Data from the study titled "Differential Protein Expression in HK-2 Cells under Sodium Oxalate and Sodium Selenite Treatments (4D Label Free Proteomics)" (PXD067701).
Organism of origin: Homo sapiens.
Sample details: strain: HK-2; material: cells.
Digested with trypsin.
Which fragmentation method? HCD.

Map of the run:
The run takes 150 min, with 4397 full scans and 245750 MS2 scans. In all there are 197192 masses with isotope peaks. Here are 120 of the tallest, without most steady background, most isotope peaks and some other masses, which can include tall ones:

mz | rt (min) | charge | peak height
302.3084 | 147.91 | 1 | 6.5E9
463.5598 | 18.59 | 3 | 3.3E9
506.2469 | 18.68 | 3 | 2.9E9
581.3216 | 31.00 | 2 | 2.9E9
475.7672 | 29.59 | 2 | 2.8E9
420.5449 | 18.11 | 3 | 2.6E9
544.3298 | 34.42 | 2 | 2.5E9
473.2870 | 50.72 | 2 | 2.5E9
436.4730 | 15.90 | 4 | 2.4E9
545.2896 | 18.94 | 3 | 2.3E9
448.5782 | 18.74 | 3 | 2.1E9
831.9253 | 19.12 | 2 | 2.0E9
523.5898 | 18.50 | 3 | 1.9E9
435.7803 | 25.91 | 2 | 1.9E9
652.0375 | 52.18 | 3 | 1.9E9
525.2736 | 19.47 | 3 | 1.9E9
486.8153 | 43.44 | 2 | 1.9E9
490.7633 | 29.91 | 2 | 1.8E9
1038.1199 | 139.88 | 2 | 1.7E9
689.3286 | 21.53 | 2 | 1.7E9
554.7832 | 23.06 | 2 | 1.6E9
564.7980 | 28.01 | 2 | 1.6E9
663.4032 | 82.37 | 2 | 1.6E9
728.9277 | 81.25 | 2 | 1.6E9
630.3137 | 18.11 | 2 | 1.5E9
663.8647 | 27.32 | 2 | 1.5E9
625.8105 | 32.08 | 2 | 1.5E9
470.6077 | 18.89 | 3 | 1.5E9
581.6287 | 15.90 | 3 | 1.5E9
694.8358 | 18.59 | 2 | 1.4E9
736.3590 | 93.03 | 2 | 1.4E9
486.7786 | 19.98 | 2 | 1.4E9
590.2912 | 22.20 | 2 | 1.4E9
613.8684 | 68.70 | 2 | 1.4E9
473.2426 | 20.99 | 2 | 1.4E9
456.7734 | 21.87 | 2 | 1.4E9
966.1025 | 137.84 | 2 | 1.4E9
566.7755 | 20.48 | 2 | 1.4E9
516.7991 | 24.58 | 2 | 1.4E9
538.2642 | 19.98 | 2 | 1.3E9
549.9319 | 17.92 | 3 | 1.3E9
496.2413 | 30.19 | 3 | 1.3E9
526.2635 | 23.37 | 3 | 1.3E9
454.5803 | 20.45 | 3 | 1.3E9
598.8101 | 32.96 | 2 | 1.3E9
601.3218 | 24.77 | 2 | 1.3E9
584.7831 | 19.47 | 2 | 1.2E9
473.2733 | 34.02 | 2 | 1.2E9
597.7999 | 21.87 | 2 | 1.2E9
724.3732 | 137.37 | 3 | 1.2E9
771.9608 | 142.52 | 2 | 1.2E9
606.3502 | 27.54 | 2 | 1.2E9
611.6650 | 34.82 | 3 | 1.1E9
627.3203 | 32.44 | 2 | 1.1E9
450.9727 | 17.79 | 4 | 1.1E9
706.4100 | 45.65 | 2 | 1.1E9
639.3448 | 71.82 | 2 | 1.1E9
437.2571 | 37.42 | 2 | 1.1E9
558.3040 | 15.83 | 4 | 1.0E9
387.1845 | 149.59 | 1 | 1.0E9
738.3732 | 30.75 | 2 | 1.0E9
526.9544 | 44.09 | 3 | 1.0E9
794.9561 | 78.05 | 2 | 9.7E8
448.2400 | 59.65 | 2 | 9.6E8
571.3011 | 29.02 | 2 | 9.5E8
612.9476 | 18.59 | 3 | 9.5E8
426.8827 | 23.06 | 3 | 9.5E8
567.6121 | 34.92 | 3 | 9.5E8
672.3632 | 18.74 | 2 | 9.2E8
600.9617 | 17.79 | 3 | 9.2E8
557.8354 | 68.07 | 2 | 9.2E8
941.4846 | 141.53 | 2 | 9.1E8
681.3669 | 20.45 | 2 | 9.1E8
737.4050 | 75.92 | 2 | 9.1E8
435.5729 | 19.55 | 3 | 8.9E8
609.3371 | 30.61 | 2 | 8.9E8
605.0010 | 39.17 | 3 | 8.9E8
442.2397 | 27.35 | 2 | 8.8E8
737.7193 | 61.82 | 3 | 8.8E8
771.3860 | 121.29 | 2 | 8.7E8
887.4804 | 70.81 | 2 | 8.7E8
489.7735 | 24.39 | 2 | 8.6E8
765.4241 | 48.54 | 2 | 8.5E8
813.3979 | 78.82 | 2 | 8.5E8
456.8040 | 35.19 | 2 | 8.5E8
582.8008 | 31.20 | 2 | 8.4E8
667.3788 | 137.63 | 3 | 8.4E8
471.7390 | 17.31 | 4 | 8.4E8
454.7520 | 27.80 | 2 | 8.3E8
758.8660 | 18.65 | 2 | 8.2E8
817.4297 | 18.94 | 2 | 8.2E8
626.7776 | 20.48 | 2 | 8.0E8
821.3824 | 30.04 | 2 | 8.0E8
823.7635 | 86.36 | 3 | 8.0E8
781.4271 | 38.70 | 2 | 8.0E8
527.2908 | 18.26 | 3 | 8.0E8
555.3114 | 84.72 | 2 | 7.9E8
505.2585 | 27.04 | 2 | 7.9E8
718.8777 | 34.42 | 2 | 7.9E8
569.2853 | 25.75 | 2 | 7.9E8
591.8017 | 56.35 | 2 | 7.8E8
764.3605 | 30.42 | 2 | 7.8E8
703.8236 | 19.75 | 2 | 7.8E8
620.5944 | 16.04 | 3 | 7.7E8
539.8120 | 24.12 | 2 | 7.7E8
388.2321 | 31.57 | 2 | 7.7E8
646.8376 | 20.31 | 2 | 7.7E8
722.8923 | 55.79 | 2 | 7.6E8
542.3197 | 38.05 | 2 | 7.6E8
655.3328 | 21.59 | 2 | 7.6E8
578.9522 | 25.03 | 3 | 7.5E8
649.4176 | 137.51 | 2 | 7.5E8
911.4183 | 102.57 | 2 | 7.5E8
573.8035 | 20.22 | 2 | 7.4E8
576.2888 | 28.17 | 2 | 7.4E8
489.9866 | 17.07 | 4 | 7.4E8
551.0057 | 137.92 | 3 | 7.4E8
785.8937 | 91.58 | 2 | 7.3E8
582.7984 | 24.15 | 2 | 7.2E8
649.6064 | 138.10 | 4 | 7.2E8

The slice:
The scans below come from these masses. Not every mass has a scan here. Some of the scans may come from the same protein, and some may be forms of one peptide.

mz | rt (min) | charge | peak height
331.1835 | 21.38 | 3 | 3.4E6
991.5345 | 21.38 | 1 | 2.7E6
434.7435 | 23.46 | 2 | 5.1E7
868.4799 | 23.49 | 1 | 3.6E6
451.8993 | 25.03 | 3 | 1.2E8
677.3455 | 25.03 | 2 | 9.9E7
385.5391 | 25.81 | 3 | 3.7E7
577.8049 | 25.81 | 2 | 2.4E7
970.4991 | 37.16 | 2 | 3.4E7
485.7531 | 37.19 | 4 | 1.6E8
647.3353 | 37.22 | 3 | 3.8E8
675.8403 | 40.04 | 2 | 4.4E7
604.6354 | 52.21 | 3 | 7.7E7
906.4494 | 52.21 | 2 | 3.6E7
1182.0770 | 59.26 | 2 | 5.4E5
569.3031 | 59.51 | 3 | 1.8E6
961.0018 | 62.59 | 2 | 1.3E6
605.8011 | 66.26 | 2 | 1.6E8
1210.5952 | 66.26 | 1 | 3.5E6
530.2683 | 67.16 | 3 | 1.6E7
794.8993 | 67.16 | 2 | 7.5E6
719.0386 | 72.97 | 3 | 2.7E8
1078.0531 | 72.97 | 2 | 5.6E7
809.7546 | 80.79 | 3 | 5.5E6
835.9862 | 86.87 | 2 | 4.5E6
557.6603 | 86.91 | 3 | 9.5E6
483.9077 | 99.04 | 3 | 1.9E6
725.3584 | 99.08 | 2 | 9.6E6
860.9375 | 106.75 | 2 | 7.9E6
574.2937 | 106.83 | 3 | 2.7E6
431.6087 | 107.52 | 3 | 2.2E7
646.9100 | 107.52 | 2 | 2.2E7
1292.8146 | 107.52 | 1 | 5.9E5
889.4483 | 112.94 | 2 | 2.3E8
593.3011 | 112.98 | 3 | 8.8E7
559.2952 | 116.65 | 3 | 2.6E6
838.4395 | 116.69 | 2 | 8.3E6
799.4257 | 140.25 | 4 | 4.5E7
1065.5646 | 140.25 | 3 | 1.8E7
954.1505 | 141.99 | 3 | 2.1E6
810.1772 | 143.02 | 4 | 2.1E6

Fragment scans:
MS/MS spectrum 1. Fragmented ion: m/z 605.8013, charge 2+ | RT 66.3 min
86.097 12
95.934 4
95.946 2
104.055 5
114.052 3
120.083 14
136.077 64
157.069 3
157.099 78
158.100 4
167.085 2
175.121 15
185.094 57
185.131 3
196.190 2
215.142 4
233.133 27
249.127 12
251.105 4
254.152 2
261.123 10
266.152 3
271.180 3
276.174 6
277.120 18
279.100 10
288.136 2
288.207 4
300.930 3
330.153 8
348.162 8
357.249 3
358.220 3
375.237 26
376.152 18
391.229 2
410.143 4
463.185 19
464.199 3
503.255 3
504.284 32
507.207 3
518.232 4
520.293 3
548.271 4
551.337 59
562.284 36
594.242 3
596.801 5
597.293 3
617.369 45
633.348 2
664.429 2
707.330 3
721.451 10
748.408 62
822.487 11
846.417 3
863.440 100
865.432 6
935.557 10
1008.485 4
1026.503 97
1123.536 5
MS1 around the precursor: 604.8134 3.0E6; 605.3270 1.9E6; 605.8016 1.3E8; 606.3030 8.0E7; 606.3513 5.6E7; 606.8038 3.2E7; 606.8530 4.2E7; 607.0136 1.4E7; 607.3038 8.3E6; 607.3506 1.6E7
Plausible peptides:
#1 SPYDMLESIR 0.99
Source protein: Annexin A2 (ANXA2, P07355) (or a close relative)
Marked peaks: 863.440 -> y7 | 1026.503 -> y8 | 157.099 -> a2 | 136.077 -> immonium Y | 748.408 -> y6 | 185.094 -> b2 | 617.369 -> y5 | 562.284 -> y9 2+ | 504.284 -> y4 | 375.237 -> y3 | 463.185 -> b4 | 376.152 -> PYD internal | 175.121 -> y1 | 86.097 -> immonium L/I | 279.100 -> YD internal | 348.162 -> b3 | 330.153 -> b3-H2O | 596.801 -> precursor-H2O 2+ | 104.055 -> immonium M | 1008.485 -> y8-H2O | 288.207 -> y2 | 251.105 -> YD-CO internal | 410.143 -> YDM internal | 846.417 -> y7-NH3 | 597.293 -> precursor-NH3 2+ | 271.180 -> y2-NH3 | 167.085 -> b2-H2O

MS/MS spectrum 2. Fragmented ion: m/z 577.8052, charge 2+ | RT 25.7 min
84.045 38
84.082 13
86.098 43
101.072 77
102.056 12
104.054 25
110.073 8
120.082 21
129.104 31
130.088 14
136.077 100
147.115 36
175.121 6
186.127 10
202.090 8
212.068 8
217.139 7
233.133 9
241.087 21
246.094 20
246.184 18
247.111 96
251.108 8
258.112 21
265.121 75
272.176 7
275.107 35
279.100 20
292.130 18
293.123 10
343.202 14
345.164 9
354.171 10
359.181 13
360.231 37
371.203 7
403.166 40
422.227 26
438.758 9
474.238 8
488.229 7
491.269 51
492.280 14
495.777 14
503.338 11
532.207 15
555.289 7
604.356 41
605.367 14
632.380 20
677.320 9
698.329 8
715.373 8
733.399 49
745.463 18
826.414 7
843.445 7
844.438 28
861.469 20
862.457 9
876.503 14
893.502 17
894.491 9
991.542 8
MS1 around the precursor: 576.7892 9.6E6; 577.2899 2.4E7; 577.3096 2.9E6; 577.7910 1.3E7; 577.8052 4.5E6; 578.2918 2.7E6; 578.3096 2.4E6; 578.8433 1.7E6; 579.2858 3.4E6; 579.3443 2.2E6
Plausible peptides:
#1 YDMLESIRK 0.95
Source protein: Annexin A2 (ANXA2, P07355) (or a close relative)
Marked peaks: 136.077 -> immonium Y | 86.098 -> immonium L/I | 84.045 -> immonium E-H2O | 147.115 -> y1 | 129.104 -> y1-H2O | 104.054 -> immonium M | 632.380 -> y5 | 279.100 -> b2 | 745.463 -> y6 | 876.503 -> y7 | 130.088 -> y1-NH3 | 84.082 -> immonium K-NH3 | 102.056 -> immonium E | 503.338 -> y4 | 438.758 -> y7 2+ | 251.108 -> a2 | 991.542 -> y8

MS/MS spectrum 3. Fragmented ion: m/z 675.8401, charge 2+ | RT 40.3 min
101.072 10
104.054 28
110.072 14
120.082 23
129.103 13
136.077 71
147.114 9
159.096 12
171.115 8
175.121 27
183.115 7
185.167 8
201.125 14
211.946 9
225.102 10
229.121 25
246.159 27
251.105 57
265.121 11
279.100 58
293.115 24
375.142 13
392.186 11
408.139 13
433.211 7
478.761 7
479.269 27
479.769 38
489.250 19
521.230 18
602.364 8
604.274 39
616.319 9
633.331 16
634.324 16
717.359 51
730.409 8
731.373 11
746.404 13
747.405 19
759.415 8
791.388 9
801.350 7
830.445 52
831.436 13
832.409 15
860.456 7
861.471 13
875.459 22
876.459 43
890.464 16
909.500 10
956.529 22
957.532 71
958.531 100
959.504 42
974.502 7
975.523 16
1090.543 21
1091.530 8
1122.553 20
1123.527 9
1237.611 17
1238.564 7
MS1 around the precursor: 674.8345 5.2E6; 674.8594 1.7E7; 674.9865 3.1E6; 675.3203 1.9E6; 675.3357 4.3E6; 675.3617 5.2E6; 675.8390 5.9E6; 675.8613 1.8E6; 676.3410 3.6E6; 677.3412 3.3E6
Plausible peptides:
#1 IDYELIDQDAR 0.99
Source protein: Annexin A2 (ANXA2, P07355)
Marked peaks: 136.077 -> immonium Y | 830.445 -> y7 | 717.359 -> y6 | 604.274 -> y5 | 175.121 -> y1 | 246.159 -> y2 | 229.121 -> b2 | 1122.553 -> y9 | 489.250 -> y4 | 747.405 -> b6 | 521.230 -> b4 | 201.125 -> a2 | 392.186 -> b3 | 101.072 -> immonium Q

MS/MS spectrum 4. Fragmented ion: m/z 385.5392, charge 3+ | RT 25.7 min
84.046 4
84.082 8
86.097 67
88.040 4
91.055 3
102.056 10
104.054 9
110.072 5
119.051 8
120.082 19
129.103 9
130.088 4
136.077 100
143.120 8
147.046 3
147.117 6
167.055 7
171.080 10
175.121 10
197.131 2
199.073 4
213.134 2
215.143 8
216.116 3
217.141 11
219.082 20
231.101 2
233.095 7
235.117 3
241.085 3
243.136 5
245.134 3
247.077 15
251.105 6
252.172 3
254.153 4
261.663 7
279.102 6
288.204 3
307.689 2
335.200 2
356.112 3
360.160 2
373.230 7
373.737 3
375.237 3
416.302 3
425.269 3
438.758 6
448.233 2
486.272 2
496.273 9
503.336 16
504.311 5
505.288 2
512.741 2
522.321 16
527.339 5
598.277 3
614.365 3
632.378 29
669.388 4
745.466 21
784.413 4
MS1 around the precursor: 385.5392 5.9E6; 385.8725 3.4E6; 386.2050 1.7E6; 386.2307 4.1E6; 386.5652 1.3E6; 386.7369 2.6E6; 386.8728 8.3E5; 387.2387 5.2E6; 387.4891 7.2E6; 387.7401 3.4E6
The same neutral mass as scan 2, in a different charge state and at about the same time. Recurring here: that scan's b2, y1, y4, y5, y6 and y7 2+.
Plausible peptides:
#1 YDMLESIRK 0.99
Source protein: Annexin A2 (ANXA2, P07355) (or a close relative)
Marked peaks: 136.077 -> immonium Y | 86.097 -> immonium L/I | 632.378 -> y5 | 745.466 -> y6 | 219.082 -> DM-CO internal | 503.336 -> y4 | 247.077 -> DM internal | 217.141 -> ML-CO internal | 102.056 -> immonium E | 129.103 -> y1-H2O | 496.273 -> y8 2+ | 104.054 -> immonium M | 84.082 -> immonium K-NH3 | 215.143 -> LE-CO internal | 251.105 -> a2 | 147.117 -> y1 | 279.102 -> b2 | 438.758 -> y7 2+ | 243.136 -> LE internal | 84.046 -> immonium E-H2O | 88.040 -> immonium D | 130.088 -> y1-NH3 | 614.365 -> y5-H2O | 416.302 -> y3 | 245.134 -> ML internal | 252.172 -> y4 2+ | 307.689 -> y5-H2O 2+ | 360.160 -> DML internal | 486.272 -> ESIR internal

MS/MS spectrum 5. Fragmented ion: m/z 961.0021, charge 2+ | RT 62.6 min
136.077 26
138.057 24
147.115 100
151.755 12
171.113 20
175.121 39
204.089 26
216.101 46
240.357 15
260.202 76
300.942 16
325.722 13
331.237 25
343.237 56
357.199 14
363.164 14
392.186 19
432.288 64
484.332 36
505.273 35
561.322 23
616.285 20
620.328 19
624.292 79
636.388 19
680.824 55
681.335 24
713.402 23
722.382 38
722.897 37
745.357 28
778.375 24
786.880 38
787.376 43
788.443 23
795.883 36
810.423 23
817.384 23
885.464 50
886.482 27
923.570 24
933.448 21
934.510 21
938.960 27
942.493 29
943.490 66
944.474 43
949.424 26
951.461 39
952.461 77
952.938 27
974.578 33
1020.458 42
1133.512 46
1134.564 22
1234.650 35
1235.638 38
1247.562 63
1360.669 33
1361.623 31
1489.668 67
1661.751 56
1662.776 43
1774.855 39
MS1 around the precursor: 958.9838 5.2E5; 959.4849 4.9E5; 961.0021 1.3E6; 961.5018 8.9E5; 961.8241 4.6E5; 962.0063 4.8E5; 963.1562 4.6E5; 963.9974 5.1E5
Plausible peptides:
#1 TNFDAERDALNIETAIK 0.99
Source protein: Annexin A2 (ANXA2, P07355) (or a close relative)
Marked peaks: 147.115 -> y1 | 624.292 -> b11 2+ | 952.461 -> precursor-NH3 2+ | 1489.668 -> b13 | 432.288 -> y4 | 1247.562 -> b11 | 1661.751 -> b15 | 680.824 -> b12 2+ | 216.101 -> b2 | 1133.512 -> b10 | 787.376 -> b14-NH3 2+ | 1020.458 -> b9 | 1774.855 -> b16 | 786.880 -> b14-H2O 2+ | 722.382 -> y13 2+ | 795.883 -> b14 2+ | 1360.669 -> b12 | 745.357 -> b13 2+ | 331.237 -> y3 | 561.322 -> y5 | 713.402 -> y13-H2O 2+ | 788.443 -> y7 | 363.164 -> b3

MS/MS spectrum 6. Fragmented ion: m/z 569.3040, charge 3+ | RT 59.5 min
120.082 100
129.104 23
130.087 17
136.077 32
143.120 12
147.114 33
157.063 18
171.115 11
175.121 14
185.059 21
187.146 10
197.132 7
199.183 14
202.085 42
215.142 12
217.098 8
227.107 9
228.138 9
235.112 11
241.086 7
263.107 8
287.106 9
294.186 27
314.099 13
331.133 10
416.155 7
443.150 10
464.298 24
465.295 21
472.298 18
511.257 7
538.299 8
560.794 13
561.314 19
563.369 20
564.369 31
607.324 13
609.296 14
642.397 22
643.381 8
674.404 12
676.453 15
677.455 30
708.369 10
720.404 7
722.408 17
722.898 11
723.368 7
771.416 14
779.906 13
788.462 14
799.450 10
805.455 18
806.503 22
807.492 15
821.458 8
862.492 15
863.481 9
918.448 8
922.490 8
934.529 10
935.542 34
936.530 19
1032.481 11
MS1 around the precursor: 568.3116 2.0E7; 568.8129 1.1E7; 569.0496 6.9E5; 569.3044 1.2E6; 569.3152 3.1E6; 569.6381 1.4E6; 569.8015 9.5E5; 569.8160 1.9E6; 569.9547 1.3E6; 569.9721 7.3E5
Relative to scan 5, this peptide measures about 215.10 Da lighter. Shared peaks include scan 5's y1, y5 and y7. Shifted by that mass: scan 5's b11 to 1032.481 (b9 here).
Plausible peptides:
#1 FDAERDALNIETAIK 0.75
Source protein: Annexin A2 (ANXA2, P07355) (or a close relative), if the peptide is right
Marked peaks: 120.082 -> immonium F | 147.114 -> y1 | 129.104 -> y1-H2O | 561.314 -> y5 | 722.408 -> y13 2+ | 130.087 -> y1-NH3 | 788.462 -> y7 | 771.416 -> y7-NH3 | 779.906 -> y14 2+ | 674.404 -> y6 | 1032.481 -> b9 | 235.112 -> a2 | 263.107 -> b2 | 918.448 -> b8

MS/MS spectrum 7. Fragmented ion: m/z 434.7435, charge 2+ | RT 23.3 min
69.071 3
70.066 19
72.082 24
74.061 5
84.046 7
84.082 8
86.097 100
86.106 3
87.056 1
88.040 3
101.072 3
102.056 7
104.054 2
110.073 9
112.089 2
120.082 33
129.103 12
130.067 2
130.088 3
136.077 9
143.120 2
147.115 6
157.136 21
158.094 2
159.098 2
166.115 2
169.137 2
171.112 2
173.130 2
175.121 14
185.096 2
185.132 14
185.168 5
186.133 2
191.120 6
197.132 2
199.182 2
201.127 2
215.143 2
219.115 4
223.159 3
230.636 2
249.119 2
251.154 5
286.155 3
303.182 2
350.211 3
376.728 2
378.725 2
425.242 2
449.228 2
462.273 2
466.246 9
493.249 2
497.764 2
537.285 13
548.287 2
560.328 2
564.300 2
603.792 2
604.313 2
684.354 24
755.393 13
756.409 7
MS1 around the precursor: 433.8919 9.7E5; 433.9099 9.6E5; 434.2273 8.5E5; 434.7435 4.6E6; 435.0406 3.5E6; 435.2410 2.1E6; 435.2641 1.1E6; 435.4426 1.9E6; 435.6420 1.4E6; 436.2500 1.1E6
Plausible peptides:
#1 IAFAYQR 0.99
Source protein: Annexin A2 (ANXA2, P07355)
Marked peaks: 86.097 -> immonium L/I | 120.082 -> immonium F | 684.354 -> y5 | 157.136 -> a2 | 185.132 -> b2 | 175.121 -> y1 | 755.393 -> y6 | 537.285 -> y4 | 136.077 -> immonium Y | 466.246 -> y3 | 84.046 -> immonium Q-NH3 | 191.120 -> AF-CO internal | 219.115 -> AF internal | 101.072 -> immonium Q | 286.155 -> y2-NH3 | 112.089 -> immonium R-NH3 | 158.094 -> y1-NH3 | 186.133 -> b2 isotope | 303.182 -> y2

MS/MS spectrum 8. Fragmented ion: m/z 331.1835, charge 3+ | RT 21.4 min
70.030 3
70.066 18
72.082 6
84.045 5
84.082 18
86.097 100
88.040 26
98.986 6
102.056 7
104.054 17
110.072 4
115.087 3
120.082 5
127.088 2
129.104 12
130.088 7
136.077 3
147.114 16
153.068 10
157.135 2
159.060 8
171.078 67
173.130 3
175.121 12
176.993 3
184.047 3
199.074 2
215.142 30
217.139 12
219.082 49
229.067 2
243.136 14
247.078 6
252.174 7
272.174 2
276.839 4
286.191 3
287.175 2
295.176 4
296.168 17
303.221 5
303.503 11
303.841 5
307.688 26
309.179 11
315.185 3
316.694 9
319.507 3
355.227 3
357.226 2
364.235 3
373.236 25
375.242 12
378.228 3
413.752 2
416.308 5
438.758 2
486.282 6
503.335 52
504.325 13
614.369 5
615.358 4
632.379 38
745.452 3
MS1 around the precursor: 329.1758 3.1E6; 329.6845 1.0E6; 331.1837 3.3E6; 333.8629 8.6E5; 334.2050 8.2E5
Against scan 4, this peptide measures about 163.07 Da lighter. Recurring here: that scan's y1, y4, y4 2+, y5 and y7 2+.
Plausible peptides:
#1 DMLESIRK 0.99
Source protein: Annexin A2 (ANXA2, P07355) (or a close relative)
Marked peaks: 86.097 -> immonium L/I | 503.335 -> y4 | 219.082 -> a2 | 632.379 -> y5 | 215.142 -> LE-CO internal | 88.040 -> a1 | 307.688 -> y5-H2O 2+ | 373.236 -> y6 2+ | 84.082 -> immonium K-NH3 | 104.054 -> immonium M | 147.114 -> y1 | 243.136 -> LE internal | 129.104 -> y1-H2O | 316.694 -> y5 2+ | 130.088 -> y1-NH3 | 102.056 -> immonium E | 252.174 -> y4 2+ | 247.078 -> b2 | 614.369 -> y5-H2O | 303.221 -> y2 | 84.045 -> immonium E-H2O | 615.358 -> y5-NH3 | 286.191 -> y2-NH3 | 364.235 -> y6-H2O 2+ | 229.067 -> b2-H2O | 438.758 -> y7 2+ | 357.226 -> SIR internal

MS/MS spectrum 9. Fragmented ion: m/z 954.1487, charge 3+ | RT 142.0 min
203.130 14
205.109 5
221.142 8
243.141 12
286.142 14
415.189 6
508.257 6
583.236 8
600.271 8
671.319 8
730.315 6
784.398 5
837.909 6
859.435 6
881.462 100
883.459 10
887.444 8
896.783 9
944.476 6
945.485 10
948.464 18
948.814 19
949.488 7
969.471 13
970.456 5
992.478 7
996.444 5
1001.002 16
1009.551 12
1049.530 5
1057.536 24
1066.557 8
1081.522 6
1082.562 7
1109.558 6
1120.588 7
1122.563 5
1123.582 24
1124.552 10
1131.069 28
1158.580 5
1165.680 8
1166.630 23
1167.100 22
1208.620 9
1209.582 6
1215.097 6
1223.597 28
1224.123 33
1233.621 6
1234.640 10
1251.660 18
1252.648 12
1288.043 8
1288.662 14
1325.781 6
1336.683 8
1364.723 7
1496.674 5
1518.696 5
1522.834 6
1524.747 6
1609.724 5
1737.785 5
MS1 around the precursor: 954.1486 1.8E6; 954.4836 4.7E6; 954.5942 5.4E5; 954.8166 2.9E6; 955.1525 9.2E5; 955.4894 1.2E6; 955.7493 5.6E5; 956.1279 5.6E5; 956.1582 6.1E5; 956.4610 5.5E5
Plausible peptides: not identified

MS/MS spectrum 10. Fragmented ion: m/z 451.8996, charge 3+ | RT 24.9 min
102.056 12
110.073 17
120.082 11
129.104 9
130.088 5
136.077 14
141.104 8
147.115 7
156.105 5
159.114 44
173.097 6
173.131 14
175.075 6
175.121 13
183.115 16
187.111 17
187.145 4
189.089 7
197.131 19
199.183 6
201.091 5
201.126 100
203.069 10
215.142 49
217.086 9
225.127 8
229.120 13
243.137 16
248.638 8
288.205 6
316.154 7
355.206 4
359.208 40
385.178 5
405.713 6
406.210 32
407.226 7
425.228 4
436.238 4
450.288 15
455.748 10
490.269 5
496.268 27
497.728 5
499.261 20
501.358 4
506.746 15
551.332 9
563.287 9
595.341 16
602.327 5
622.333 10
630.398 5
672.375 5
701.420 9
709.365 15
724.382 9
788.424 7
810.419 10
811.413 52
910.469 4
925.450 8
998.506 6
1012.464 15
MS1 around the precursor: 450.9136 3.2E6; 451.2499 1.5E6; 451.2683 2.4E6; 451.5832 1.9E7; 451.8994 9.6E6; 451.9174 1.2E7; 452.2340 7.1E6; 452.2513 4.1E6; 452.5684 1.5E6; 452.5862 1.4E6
Plausible peptides:
#1 DIISDTSGDFRK 0.99
Source protein: Annexin A2 (ANXA2, P07355) (or a close relative)
Marked peaks: 201.126 -> a2 | 450.288 -> y3 | 506.746 -> y9 2+ | 709.365 -> y6 | 1012.464 -> y9 | 229.120 -> b2 | 120.082 -> immonium F | 810.419 -> y7 | 622.333 -> y5 | 129.104 -> y1-H2O | 563.287 -> y10 2+ | 925.450 -> y8 | 147.115 -> y1 | 316.154 -> ISD internal | 405.713 -> y7 2+ | 130.088 -> y1-NH3

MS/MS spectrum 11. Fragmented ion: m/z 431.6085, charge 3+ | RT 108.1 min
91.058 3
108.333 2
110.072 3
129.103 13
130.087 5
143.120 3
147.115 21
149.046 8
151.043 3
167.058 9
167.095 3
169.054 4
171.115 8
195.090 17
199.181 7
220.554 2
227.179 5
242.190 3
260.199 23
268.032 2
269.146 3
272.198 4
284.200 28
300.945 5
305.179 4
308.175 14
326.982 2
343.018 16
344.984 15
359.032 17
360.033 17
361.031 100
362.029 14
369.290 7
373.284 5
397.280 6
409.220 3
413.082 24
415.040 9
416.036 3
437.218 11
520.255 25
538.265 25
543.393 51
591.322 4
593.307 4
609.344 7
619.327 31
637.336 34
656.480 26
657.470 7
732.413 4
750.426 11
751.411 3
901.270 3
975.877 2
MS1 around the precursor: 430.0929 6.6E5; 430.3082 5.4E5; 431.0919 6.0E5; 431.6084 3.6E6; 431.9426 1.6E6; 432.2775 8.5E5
Plausible peptides:
#1 GHLETVILGLLK 0.99
Source protein: Annexin A2 (ANXA2, P07355) (or a close relative)
Marked peaks: 543.393 -> y5 | 637.336 -> b6 | 619.327 -> b6-H2O | 284.200 -> ILG internal | 656.480 -> y6 | 520.255 -> b5-H2O | 538.265 -> b5 | 260.199 -> y2 | 147.115 -> y1 | 195.090 -> b2 | 308.175 -> b3 | 129.103 -> y1-H2O | 750.426 -> b7 | 437.218 -> b4 | 171.115 -> LG internal | 199.181 -> IL-CO internal | 609.344 -> a6 | 130.087 -> y1-NH3 | 227.179 -> IL internal | 373.284 -> y3 | 732.413 -> b7-H2O | 272.198 -> y5 2+ | 242.190 -> y2-H2O | 110.072 -> immonium H | 143.120 -> LG-CO internal | 167.095 -> a2

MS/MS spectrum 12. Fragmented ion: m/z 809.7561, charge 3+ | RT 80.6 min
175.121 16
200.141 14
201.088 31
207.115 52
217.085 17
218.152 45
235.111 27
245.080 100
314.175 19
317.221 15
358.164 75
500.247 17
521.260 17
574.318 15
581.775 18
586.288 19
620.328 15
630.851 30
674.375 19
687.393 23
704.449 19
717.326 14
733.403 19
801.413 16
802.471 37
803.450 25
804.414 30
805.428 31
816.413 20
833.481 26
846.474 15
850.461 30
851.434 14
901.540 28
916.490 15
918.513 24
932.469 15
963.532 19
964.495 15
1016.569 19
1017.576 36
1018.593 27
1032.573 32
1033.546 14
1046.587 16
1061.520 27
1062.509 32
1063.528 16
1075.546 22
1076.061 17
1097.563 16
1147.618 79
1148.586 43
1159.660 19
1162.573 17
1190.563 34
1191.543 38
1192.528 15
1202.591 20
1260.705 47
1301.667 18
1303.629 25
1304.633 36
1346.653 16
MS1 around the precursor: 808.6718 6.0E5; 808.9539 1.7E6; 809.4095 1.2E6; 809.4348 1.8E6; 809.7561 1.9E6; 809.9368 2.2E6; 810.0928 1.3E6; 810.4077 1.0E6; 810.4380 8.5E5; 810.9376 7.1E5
Plausible peptides:
#1 AYTNFDAERDALNIETAIKTK(+43.01) 0.25
Source protein: Annexin A2 (ANXA2, P07355) (or a close relative), if the peptide is right
Marked peaks: 207.115 -> a2 | 235.111 -> b2 | 833.481 -> y7 | 687.393 -> y6-NH3

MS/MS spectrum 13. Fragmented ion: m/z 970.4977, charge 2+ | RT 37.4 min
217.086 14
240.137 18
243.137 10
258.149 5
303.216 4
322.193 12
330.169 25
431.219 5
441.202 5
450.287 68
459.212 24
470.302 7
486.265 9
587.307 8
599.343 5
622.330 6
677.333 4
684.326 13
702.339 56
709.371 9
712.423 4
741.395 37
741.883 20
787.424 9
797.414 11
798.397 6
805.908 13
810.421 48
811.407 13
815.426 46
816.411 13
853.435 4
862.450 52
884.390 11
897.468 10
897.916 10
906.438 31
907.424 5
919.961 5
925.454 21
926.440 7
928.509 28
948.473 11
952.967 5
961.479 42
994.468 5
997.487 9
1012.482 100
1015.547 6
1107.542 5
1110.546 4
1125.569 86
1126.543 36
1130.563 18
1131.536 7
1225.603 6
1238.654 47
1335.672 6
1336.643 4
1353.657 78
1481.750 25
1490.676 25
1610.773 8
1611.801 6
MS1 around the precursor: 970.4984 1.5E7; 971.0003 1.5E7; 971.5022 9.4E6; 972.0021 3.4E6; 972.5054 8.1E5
Compared with scan 10, the neutral mass is about 586.30 Da heavier. Recurring here: scan 10's y3, y5, y6, y7, y8 and y9. Moved by the same mass: that scan's b2 to 815.426 (b7 here).
Plausible peptides:
#1 TDLEKDIISDTSGDFRK 0.99
Source protein: Annexin A2 (ANXA2, P07355) (or a close relative)
Marked peaks: 1012.482 -> y9 | 1125.569 -> y10 | 1353.657 -> y12 | 450.287 -> y3 | 702.339 -> b6 | 862.450 -> y15 2+ | 810.421 -> y7 | 1238.654 -> y11 | 815.426 -> b7 | 961.479 -> precursor-H2O 2+ | 741.395 -> y13 2+ | 928.509 -> b8 | 1490.676 -> b14 | 1481.750 -> y13 | 330.169 -> b3 | 459.212 -> b4 | 925.454 -> y8 | 1130.563 -> b10 | 240.137 -> EK-H2O internal | 217.086 -> b2 | 805.908 -> y14 2+ | 684.326 -> b6-H2O | 797.414 -> b7-H2O | 243.137 -> LE internal | 709.371 -> y6 | 787.424 -> a7 | 587.307 -> b5 | 1610.773 -> y14 | 470.302 -> KDII internal | 1335.672 -> y12-H2O | 1015.547 -> b9 | 622.330 -> y5 | 798.397 -> b7-NH3 | 1107.542 -> y10-H2O | 258.149 -> EK internal | 919.961 -> y16 2+ | 431.219 -> a4 | 907.424 -> y8-H2O | 994.468 -> y9-H2O | 441.202 -> b4-H2O | 1336.643 -> y12-NH3 | 677.333 -> y12 2+ | 303.216 -> y2 | 853.435 -> y15-H2O 2+

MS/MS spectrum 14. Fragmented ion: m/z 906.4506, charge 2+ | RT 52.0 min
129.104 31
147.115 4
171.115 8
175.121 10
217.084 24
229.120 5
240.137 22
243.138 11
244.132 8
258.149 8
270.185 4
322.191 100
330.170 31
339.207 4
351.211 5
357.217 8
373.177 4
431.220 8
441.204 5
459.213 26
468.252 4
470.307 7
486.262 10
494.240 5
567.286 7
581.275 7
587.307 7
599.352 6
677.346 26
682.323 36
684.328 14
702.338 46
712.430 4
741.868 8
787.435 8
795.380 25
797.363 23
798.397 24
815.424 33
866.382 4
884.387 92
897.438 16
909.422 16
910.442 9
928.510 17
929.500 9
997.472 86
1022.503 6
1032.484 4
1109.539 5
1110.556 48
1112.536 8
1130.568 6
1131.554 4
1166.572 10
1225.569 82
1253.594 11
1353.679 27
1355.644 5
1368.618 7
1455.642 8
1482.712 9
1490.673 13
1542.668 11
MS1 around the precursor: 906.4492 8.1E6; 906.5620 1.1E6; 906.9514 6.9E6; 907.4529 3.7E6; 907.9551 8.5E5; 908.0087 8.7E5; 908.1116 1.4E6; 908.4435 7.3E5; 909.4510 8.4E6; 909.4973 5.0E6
Relative to scan 13, the neutral mass is about 128.09 Da lighter. Recurring here: scan 13's b2, b3, b4, b5, b6, b7, b8 and b10. Moved by the same mass: scan 13's y2 to 175.121 (y1 here), y3 to 322.191 (y2 here), y5 to 494.240 (y4 here), y6 to 581.275 (y5 here), y7 to 682.323 (y6 here).
Plausible peptides:
#1 TDLEKDIISDTSGDFR 0.99
Source protein: Annexin A2 (ANXA2, P07355) (or a close relative)
Marked peaks: 322.191 -> y2 | 884.387 -> y8 | 997.472 -> y9 | 1110.556 -> y10 | 702.338 -> b6 | 682.323 -> y6 | 815.424 -> b7 | 330.170 -> b3 | 1353.679 -> y12 | 677.346 -> y12 2+ | 459.213 -> b4 | 217.084 -> b2 | 240.137 -> EK-H2O internal | 928.510 -> b8 | 897.438 -> precursor-H2O 2+ | 684.328 -> b6-H2O | 243.138 -> LE internal | 175.121 -> y1 | 486.262 -> DLEK internal | 1482.712 -> y13 | 244.132 -> KD internal | 258.149 -> EK internal | 741.868 -> y13 2+ | 357.217 -> KDI internal | 431.220 -> a4 | 587.307 -> b5 | 581.275 -> y5 | 1130.568 -> b10 | 441.204 -> b4-H2O | 494.240 -> y4 | 229.120 -> DL internal | 373.177 -> EKD internal | 866.382 -> y8-H2O

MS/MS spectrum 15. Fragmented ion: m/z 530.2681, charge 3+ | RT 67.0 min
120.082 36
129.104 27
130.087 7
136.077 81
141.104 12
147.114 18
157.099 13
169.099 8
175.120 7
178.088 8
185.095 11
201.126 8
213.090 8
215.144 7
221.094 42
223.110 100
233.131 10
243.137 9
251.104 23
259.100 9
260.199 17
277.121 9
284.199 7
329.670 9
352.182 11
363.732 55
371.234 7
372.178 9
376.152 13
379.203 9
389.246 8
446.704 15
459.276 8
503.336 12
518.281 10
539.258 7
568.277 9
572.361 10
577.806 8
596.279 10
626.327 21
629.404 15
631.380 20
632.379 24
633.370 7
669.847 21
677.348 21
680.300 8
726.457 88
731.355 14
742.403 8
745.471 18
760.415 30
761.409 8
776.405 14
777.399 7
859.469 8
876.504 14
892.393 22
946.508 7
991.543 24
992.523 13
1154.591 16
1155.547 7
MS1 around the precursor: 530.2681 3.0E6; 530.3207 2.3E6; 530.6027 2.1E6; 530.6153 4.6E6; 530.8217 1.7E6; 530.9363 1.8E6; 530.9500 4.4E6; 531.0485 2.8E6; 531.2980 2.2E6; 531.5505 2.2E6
Relative to scan 2, the neutral mass is about 434.19 Da heavier. Recurring here: that scan's y1, y4, y5, y6, y7 and y8.
Plausible peptides:
#1 SYSPYDMLESIRK 0.99
Source protein: Annexin A2 (ANXA2, P07355) (or a close relative)
Marked peaks: 223.110 -> a2 | 136.077 -> immonium Y | 129.104 -> y1-H2O | 991.543 -> y8 | 632.379 -> y5 | 251.104 -> b2 | 626.327 -> y10 2+ | 669.847 -> y11 2+ | 147.114 -> y1 | 745.471 -> y6 | 1154.591 -> y9 | 876.504 -> y7 | 376.152 -> PYD internal | 503.336 -> y4 | 859.469 -> y7-NH3 | 577.806 -> y9 2+ | 130.087 -> y1-NH3

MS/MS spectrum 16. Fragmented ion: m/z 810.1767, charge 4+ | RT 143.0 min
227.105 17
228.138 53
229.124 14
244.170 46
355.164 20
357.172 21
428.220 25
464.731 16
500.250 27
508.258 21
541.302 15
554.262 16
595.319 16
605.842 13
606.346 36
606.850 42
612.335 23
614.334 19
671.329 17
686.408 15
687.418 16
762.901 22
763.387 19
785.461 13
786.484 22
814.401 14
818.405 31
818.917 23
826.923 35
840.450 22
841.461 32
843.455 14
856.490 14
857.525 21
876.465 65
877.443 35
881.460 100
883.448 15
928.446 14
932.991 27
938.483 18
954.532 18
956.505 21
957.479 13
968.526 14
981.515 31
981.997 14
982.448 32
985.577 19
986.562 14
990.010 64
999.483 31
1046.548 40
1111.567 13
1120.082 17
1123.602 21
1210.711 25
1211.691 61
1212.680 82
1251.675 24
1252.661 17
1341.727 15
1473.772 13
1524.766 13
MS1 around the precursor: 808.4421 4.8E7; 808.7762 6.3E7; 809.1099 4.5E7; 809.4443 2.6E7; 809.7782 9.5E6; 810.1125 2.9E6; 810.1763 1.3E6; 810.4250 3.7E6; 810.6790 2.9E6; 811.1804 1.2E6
Plausible peptides:
#1 EVK(+43.01)GDLENAFLNLVQC(+57.02)IQNKPLYFADR 0.80
Source protein: Annexin A2 (ANXA2, P07355), if the peptide is right
Marked peaks: 881.460 -> y7 | 876.465 -> y14 2+ | 990.010 -> y16 2+ | 1046.548 -> y17 2+ | 826.923 -> y13 2+ | 982.448 -> b9-NH3 | 999.483 -> b9 | 818.405 -> y13-NH3 2+ | 981.515 -> y16-NH3 2+ | 932.991 -> y15 2+ | 500.250 -> b9 2+ | 428.220 -> LENA internal | 1251.675 -> y10 | 762.901 -> y12 2+ | 1123.602 -> y9 | 508.258 -> y4 | 671.329 -> y5 | 1120.082 -> y18 2+ | 554.262 -> b5-H2O | 464.731 -> b8 2+ | 229.124 -> b4 2+ | 928.446 -> b8 | 814.401 -> b7 | 1524.766 -> y12 | 1111.567 -> y18-NH3 2+

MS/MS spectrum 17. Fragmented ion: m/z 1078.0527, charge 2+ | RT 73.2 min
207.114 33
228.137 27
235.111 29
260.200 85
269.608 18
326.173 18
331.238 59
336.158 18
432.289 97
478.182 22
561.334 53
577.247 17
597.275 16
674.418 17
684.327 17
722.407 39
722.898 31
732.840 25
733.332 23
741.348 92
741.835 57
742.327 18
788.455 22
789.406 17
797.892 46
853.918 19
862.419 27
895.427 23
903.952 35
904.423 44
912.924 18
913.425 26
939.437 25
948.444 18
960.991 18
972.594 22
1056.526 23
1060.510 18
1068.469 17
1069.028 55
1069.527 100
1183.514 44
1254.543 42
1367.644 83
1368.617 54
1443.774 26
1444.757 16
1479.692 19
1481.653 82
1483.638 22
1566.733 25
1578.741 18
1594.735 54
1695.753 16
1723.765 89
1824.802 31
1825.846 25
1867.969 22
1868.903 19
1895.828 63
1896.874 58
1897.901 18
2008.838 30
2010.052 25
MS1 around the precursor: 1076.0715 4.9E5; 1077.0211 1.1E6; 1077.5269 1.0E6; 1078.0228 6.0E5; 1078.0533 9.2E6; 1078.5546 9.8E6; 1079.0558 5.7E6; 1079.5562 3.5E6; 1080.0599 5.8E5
Against scan 5, this peptide measures about 234.10 Da heavier. Recurring here: scan 5's y3, y4, y5 and y7. Moved by the same mass, divided by the ion's charge: that scan's b3 to 597.275 (b5 here), b9 to 1254.543 (b11 here), b11 to 1481.653 (b13 here), b11 2+ to 741.348 (b13 2+ here), b12 2+ to 797.892 (b14 2+ here).
Plausible peptides:
#1 AYTNFDAERDALNIETAIK 0.98
Source protein: Annexin A2 (ANXA2, P07355) (or a close relative)
Marked peaks: 1069.527 -> precursor-NH3 2+ | 432.289 -> y4 | 741.348 -> b13 2+ | 1723.765 -> b15 | 260.200 -> y2 | 1367.644 -> b12 | 1481.653 -> b13 | 331.238 -> y3 | 1069.028 -> precursor-H2O 2+ | 1594.735 -> b14 | 561.334 -> y5 | 797.892 -> b14 2+ | 904.423 -> b16-NH3 2+ | 1183.514 -> b10 | 1254.543 -> b11 | 722.407 -> y13 2+ | 207.114 -> a2 | 235.111 -> b2 | 228.137 -> LN internal | 862.419 -> b15 2+ | 1443.774 -> y13 | 913.425 -> b16 2+ isotope | 939.437 -> b17-H2O 2+ | 732.840 -> b13-NH3 2+ | 788.455 -> y7 | 972.594 -> y9 | 960.991 -> y17 2+ | 336.158 -> b3 | 912.924 -> b16 2+ | 948.444 -> b17 2+ | 684.327 -> b12 2+ | 1068.469 -> b9 | 674.418 -> y6 | 597.275 -> b5

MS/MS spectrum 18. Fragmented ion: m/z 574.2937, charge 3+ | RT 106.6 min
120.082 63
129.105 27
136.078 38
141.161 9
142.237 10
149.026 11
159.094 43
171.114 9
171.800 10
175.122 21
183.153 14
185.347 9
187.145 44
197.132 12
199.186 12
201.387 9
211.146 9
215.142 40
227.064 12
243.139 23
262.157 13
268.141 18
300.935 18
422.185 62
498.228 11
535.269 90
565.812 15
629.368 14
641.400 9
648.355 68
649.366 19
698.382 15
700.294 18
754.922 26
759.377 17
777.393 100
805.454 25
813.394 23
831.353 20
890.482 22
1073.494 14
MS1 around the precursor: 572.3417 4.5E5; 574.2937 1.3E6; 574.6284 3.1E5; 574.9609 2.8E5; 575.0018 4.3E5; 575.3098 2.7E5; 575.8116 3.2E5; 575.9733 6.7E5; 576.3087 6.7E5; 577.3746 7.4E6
Plausible peptides:
#1 LGTDEDSLIEIIC(+57.02)SR 0.99
Source protein: Annexin A2 (ANXA2, P07355) (or a close relative)
Marked peaks: 777.393 -> y6 | 535.269 -> y4 | 648.355 -> y5 | 422.185 -> y3 | 890.482 -> y7 | 175.122 -> y1 | 268.141 -> y4 2+ | 700.294 -> b7-H2O | 759.377 -> y6-H2O | 1073.494 -> b10 | 262.157 -> y2 | 498.228 -> b5-H2O | 171.114 -> b2

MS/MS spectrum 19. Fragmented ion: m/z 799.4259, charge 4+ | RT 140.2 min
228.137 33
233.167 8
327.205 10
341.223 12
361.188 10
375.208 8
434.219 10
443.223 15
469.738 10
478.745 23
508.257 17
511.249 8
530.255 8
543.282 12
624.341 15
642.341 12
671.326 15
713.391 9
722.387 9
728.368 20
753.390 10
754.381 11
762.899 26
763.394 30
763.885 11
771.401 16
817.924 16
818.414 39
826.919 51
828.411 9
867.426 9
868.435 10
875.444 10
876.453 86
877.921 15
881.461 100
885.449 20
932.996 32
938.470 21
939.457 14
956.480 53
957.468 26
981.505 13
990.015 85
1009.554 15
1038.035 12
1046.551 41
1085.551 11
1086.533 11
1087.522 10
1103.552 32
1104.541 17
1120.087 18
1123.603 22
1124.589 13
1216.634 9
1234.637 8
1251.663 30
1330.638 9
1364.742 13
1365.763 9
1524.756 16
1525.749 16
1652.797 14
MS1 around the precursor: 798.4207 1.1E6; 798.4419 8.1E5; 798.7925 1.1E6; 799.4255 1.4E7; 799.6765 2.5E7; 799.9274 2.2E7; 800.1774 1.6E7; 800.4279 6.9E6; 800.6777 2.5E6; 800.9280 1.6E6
Plausible peptides:
#1 EVKGDLENAFLNLVQC(+57.02)IQNKPLYFADR 0.99
Source protein: Annexin A2 (ANXA2, P07355)
Marked peaks: 881.461 -> y7 | 876.453 -> y14 2+ | 990.015 -> y16 2+ | 956.480 -> b9 | 826.919 -> y13 2+ | 1046.551 -> y17 2+ | 818.414 -> y13-NH3 2+ | 228.137 -> LN internal | 932.996 -> y15 2+ | 1103.552 -> b10 | 1251.663 -> y10 | 763.394 -> b14-NH3 2+ | 762.899 -> y12 2+ | 478.745 -> b9 2+ | 1123.603 -> y9 | 938.470 -> b9-H2O | 885.449 -> b8 | 1120.087 -> y18 2+ | 508.257 -> y4 | 771.401 -> b7 | 1525.749 -> y12 isotope | 817.924 -> y13-H2O 2+ | 1524.756 -> y12 | 624.341 -> b6-H2O | 671.326 -> y5 | 1009.554 -> y8 | 443.223 -> b8 2+ | 1652.797 -> y13 | 939.457 -> b9-NH3 | 1364.742 -> y11 | 981.505 -> y16-NH3 2+ | 642.341 -> b6 | 543.282 -> b10-H2O 2+ | 341.223 -> LNL internal | 1038.035 -> y17-NH3 2+ | 1086.533 -> b10-NH3 | 1085.551 -> b10-H2O | 754.381 -> y12-NH3 2+ | 327.205 -> NLV internal | 469.738 -> b9-H2O 2+ | 361.188 -> y3 | 753.390 -> b7-H2O | 434.219 -> b8-H2O 2+ | 868.435 -> b8-H2O isotope | 867.426 -> b8-H2O | 1216.634 -> b11 | 722.387 -> b13 2+ | 713.391 -> b13-H2O 2+ | 1234.637 -> y10-NH3 | 375.208 -> y9 3+ | 511.249 -> b5-H2O

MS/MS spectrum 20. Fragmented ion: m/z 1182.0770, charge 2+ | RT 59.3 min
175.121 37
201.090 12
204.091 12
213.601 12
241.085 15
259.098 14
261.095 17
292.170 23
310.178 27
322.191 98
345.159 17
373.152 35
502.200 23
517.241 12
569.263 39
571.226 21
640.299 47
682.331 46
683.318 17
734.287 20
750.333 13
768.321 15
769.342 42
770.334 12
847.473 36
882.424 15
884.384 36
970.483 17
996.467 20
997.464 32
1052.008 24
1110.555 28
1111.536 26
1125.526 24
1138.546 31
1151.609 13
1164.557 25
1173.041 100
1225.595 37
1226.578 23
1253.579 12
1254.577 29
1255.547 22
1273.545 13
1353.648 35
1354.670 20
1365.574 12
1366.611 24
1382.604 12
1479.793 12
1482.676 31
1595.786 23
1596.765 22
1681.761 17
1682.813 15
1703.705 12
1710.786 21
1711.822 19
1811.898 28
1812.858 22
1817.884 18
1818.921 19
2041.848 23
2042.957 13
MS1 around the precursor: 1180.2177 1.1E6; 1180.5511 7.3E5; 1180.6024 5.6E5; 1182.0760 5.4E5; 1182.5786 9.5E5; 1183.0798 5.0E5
Compared with scan 14, this peptide measures about 551.25 Da heavier. Recurring here: that scan's y1, y2, y6, y8, y9 and y10. Moved by the same mass: that scan's b2 to 768.321 (b6 here), b5 to 1138.546 (b9 here), b6 to 1253.579 (b10 here).
Plausible peptides:
#1 EMYKTDLEKDIISDTSGDFR 0.99
Source protein: Annexin A2 (ANXA2, P07355) (or a close relative)
Marked peaks: 1173.041 -> precursor-H2O 2+ | 322.191 -> y2 | 682.331 -> y6 | 1225.595 -> y11 | 175.121 -> y1 | 884.384 -> y8 | 1353.648 -> y12 | 997.464 -> y9 | 1138.546 -> b9 | 1811.898 -> y16 | 1110.555 -> y10 | 1052.008 -> y18 2+ | 1595.786 -> y14 | 1710.786 -> y15 | 261.095 -> b2 | 970.483 -> y17 2+ | 768.321 -> b6 | 1253.579 -> b10

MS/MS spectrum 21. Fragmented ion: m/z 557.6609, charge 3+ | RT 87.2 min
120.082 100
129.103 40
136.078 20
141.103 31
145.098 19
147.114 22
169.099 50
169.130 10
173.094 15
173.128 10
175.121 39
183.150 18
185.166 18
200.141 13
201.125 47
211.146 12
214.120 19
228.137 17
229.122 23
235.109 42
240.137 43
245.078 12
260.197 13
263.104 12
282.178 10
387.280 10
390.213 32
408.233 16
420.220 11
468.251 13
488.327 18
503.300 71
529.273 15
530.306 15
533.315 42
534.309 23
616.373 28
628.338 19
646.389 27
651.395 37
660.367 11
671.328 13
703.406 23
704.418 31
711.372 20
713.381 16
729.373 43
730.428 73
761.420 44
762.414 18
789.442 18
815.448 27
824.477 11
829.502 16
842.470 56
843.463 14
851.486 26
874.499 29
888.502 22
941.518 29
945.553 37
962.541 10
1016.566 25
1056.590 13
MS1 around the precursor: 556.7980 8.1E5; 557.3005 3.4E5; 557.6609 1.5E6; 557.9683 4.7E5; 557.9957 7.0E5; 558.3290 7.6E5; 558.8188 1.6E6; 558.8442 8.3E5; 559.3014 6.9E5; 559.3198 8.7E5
Plausible peptides:
#1 KGVDEVTIVNILTNR 0.99
Source protein: Annexin A2 (ANXA2, P07355)
Marked peaks: 730.428 -> y6 | 503.300 -> y4 | 842.470 -> b8 | 169.099 -> b2-NH3 | 729.373 -> b7 | 175.121 -> y1 | 390.213 -> y3 | 616.373 -> y5 | 711.372 -> b7-H2O | 628.338 -> b6 | 829.502 -> y7 | 529.273 -> b5

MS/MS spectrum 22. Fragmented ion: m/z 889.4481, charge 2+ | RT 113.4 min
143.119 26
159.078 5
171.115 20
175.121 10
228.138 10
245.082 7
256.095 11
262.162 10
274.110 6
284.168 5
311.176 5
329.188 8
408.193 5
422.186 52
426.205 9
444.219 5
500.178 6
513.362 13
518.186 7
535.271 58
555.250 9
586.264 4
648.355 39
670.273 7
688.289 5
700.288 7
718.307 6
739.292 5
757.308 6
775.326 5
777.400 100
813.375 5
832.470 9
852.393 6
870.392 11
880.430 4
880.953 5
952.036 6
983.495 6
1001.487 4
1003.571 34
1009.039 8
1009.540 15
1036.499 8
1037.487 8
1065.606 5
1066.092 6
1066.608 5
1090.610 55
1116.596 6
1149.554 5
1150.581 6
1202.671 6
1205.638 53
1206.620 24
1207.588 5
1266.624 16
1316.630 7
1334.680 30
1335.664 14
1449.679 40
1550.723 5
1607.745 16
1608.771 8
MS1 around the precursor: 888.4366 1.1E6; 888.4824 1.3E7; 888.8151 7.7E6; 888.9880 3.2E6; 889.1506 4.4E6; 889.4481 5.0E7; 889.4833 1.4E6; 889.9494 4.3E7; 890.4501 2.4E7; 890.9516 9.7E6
Compared with scan 18, this peptide measures about 57.02 Da heavier. Shared peaks include scan 18's y1, y3, y4, y5 and y6. Moved by the same mass: scan 18's b2 to 228.138 (b3 here).
Plausible peptides:
#1 GLGTDEDSLIEIIC(+57.02)SR 0.99
Source protein: Annexin A2 (ANXA2, P07355) (or a close relative)
Marked peaks: 777.400 -> y6 | 535.271 -> y4 | 1090.610 -> y9 | 1205.638 -> y10 | 422.186 -> y3 | 1449.679 -> y12 | 648.355 -> y5 | 1003.571 -> y8 | 1334.680 -> y11 | 143.119 -> a2 | 171.115 -> b2 | 1607.745 -> y14 | 870.392 -> b9-H2O | 228.138 -> b3 | 175.121 -> y1 | 426.205 -> b5-H2O | 555.250 -> b6-H2O | 329.188 -> b4 | 670.273 -> b7-H2O | 983.495 -> b10-H2O | 757.308 -> b8-H2O | 159.078 -> GT internal | 444.219 -> b5 | 775.326 -> b8 | 311.176 -> b4-H2O | 688.289 -> b7 | 1001.487 -> b10 | 880.430 -> precursor-H2O 2+

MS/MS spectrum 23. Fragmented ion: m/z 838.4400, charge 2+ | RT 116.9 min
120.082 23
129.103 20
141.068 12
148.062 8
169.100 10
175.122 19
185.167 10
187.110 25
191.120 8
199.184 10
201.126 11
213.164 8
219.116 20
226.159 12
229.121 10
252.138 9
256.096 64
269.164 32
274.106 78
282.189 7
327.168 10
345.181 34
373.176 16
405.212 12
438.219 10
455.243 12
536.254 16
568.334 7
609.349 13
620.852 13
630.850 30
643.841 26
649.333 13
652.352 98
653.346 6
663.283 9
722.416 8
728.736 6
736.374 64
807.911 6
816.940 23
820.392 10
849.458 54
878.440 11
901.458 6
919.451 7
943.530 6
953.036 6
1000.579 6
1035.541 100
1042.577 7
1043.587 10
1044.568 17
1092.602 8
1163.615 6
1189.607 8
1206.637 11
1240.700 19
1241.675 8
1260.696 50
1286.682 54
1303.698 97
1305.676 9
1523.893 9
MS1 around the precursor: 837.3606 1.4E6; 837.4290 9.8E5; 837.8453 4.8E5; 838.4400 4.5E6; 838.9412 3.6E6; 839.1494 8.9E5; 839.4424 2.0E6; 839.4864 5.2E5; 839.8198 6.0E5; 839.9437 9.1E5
Plausible peptides:
#1 GTDVPK(+43.01)WISIMTER 0.90
Source protein: Annexin A2 (ANXA2, P07355) (or a close relative)
Marked peaks: 1035.541 -> y8 | 652.352 -> y10 2+ | 1303.698 -> y10 | 274.106 -> b3 | 256.096 -> b3-H2O | 736.374 -> y6 | 849.458 -> y7 | 1286.682 -> y10-NH3 | 345.181 -> a4 | 269.164 -> PK(+43.01) internal | 643.841 -> y10-NH3 2+ | 175.122 -> y1 | 536.254 -> y4 | 373.176 -> b4 | 649.333 -> y5 | 141.068 -> b2-H2O | 405.212 -> y3 | 455.243 -> PK(+43.01)W internal | 201.126 -> IS internal | 1206.637 -> y9 | 1189.607 -> y9-NH3 | 568.334 -> PK(+43.01)WI internal

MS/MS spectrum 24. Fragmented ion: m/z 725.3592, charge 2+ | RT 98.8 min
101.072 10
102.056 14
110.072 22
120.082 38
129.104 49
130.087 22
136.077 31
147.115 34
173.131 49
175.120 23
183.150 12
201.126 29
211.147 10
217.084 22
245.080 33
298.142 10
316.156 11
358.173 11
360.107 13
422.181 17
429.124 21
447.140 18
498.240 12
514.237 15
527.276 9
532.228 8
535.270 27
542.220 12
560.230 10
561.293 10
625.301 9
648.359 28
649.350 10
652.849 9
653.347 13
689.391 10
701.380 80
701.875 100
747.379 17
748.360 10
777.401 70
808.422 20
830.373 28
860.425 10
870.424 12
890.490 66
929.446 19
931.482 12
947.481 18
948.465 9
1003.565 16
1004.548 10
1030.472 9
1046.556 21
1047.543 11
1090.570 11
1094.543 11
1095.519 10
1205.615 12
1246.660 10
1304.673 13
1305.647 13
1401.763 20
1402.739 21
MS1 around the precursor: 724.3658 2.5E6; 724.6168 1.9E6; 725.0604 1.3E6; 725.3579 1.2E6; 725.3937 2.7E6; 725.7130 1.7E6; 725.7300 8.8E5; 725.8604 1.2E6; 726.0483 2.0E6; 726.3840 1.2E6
Relative to scan 18, the neutral mass is about 271.16 Da lighter. The peaks in common include that scan's y1, y3, y4, y5, y6 and y7.
Plausible peptides:
#1 DEDSLIEIIC(+57.02)SR 0.99
Source protein: Annexin A2 (ANXA2, P07355) (or a close relative)
Marked peaks: 777.401 -> y6 | 890.490 -> y7 | 245.080 -> b2 | 648.359 -> y5 | 535.270 -> y4 | 175.120 -> y1 | 217.084 -> a2 | 429.124 -> b4-H2O | 447.140 -> b4 | 422.181 -> y3 | 1003.565 -> y8 | 102.056 -> immonium E | 360.107 -> b3 | 1205.615 -> y10 | 542.220 -> b5-H2O | 316.156 -> DSL internal | 298.142 -> DSL-H2O internal | 560.230 -> b5 | 532.228 -> a5

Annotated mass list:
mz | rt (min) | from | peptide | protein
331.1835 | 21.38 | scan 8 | DMLESIRK | ANXA2 (or a close relative)
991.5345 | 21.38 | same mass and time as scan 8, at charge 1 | DMLESIRK | ANXA2 (or a close relative)
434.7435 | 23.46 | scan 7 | IAFAYQR | ANXA2
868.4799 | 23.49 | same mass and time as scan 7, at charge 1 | IAFAYQR | ANXA2
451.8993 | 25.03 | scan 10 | DIISDTSGDFRK | ANXA2 (or a close relative)
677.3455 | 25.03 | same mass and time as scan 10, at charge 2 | DIISDTSGDFRK | ANXA2 (or a close relative)
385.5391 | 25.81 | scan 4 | YDMLESIRK | ANXA2 (or a close relative)
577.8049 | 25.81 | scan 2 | YDMLESIRK | ANXA2 (or a close relative)
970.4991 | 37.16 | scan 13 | TDLEKDIISDTSGDFRK | ANXA2 (or a close relative)
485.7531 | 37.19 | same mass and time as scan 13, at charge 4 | TDLEKDIISDTSGDFRK | ANXA2 (or a close relative)
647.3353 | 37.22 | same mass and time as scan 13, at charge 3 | TDLEKDIISDTSGDFRK | ANXA2 (or a close relative)
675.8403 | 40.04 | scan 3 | IDYELIDQDAR | ANXA2
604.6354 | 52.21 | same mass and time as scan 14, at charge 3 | TDLEKDIISDTSGDFR | ANXA2 (or a close relative)
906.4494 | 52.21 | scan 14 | TDLEKDIISDTSGDFR | ANXA2 (or a close relative)
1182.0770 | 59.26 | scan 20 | EMYKTDLEKDIISDTSGDFR | ANXA2 (or a close relative)
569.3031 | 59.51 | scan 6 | FDAERDALNIETAIK (uncertain) | ANXA2 (or a close relative), if the peptide is right
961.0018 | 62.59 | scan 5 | TNFDAERDALNIETAIK | ANXA2 (or a close relative)
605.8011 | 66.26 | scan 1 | SPYDMLESIR | ANXA2 (or a close relative)
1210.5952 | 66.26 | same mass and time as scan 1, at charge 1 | SPYDMLESIR | ANXA2 (or a close relative)
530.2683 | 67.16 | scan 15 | SYSPYDMLESIRK | ANXA2 (or a close relative)
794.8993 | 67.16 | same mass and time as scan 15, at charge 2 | SYSPYDMLESIRK | ANXA2 (or a close relative)
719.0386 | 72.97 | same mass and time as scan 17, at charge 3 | AYTNFDAERDALNIETAIK | ANXA2 (or a close relative)
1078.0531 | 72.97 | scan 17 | AYTNFDAERDALNIETAIK | ANXA2 (or a close relative)
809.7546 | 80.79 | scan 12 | AYTNFDAERDALNIETAIKTK(+43.01) (only a guess) | ANXA2 (or a close relative), if the peptide is right
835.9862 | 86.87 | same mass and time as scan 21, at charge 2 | KGVDEVTIVNILTNR | ANXA2
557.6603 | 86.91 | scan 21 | KGVDEVTIVNILTNR | ANXA2
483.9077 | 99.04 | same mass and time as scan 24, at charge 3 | DEDSLIEIIC(+57.02)SR | ANXA2 (or a close relative)
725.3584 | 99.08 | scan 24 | DEDSLIEIIC(+57.02)SR | ANXA2 (or a close relative)
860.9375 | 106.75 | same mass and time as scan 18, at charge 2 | LGTDEDSLIEIIC(+57.02)SR | ANXA2 (or a close relative)
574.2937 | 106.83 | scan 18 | LGTDEDSLIEIIC(+57.02)SR | ANXA2 (or a close relative)
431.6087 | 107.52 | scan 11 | GHLETVILGLLK | ANXA2 (or a close relative)
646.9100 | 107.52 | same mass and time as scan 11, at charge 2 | GHLETVILGLLK | ANXA2 (or a close relative)
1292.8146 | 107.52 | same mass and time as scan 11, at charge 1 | GHLETVILGLLK | ANXA2 (or a close relative)
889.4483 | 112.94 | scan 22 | GLGTDEDSLIEIIC(+57.02)SR | ANXA2 (or a close relative)
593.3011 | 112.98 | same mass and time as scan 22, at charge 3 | GLGTDEDSLIEIIC(+57.02)SR | ANXA2 (or a close relative)
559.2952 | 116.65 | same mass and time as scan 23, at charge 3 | GTDVPK(+43.01)WISIMTER | ANXA2 (or a close relative)
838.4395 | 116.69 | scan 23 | GTDVPK(+43.01)WISIMTER | ANXA2 (or a close relative)
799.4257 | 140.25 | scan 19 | EVKGDLENAFLNLVQC(+57.02)IQNKPLYFADR | ANXA2
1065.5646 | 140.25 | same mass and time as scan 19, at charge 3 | EVKGDLENAFLNLVQC(+57.02)IQNKPLYFADR | ANXA2
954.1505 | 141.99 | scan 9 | unknown | -
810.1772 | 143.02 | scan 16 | EVK(+43.01)GDLENAFLNLVQC(+57.02)IQNKPLYFADR (uncertain) | ANXA2, if the peptide is right

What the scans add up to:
- Scans 1, 2, 3, 4, 5, 7, 8, 10, 11, 13, 14, 15, 17, 18, 19, 20, 21, 22, 23 and 24: 19 peptides of Annexin A2 (ANXA2, P07355). These scans cover residues 29-47, 49-63, 71-77, 93-104, 120-135, 149-169, 186-196, 207-220 and 234-273 of its 339 residues. 15 of the peptides could also come from a close relative. Scans 6, 12 and 16 may belong here too.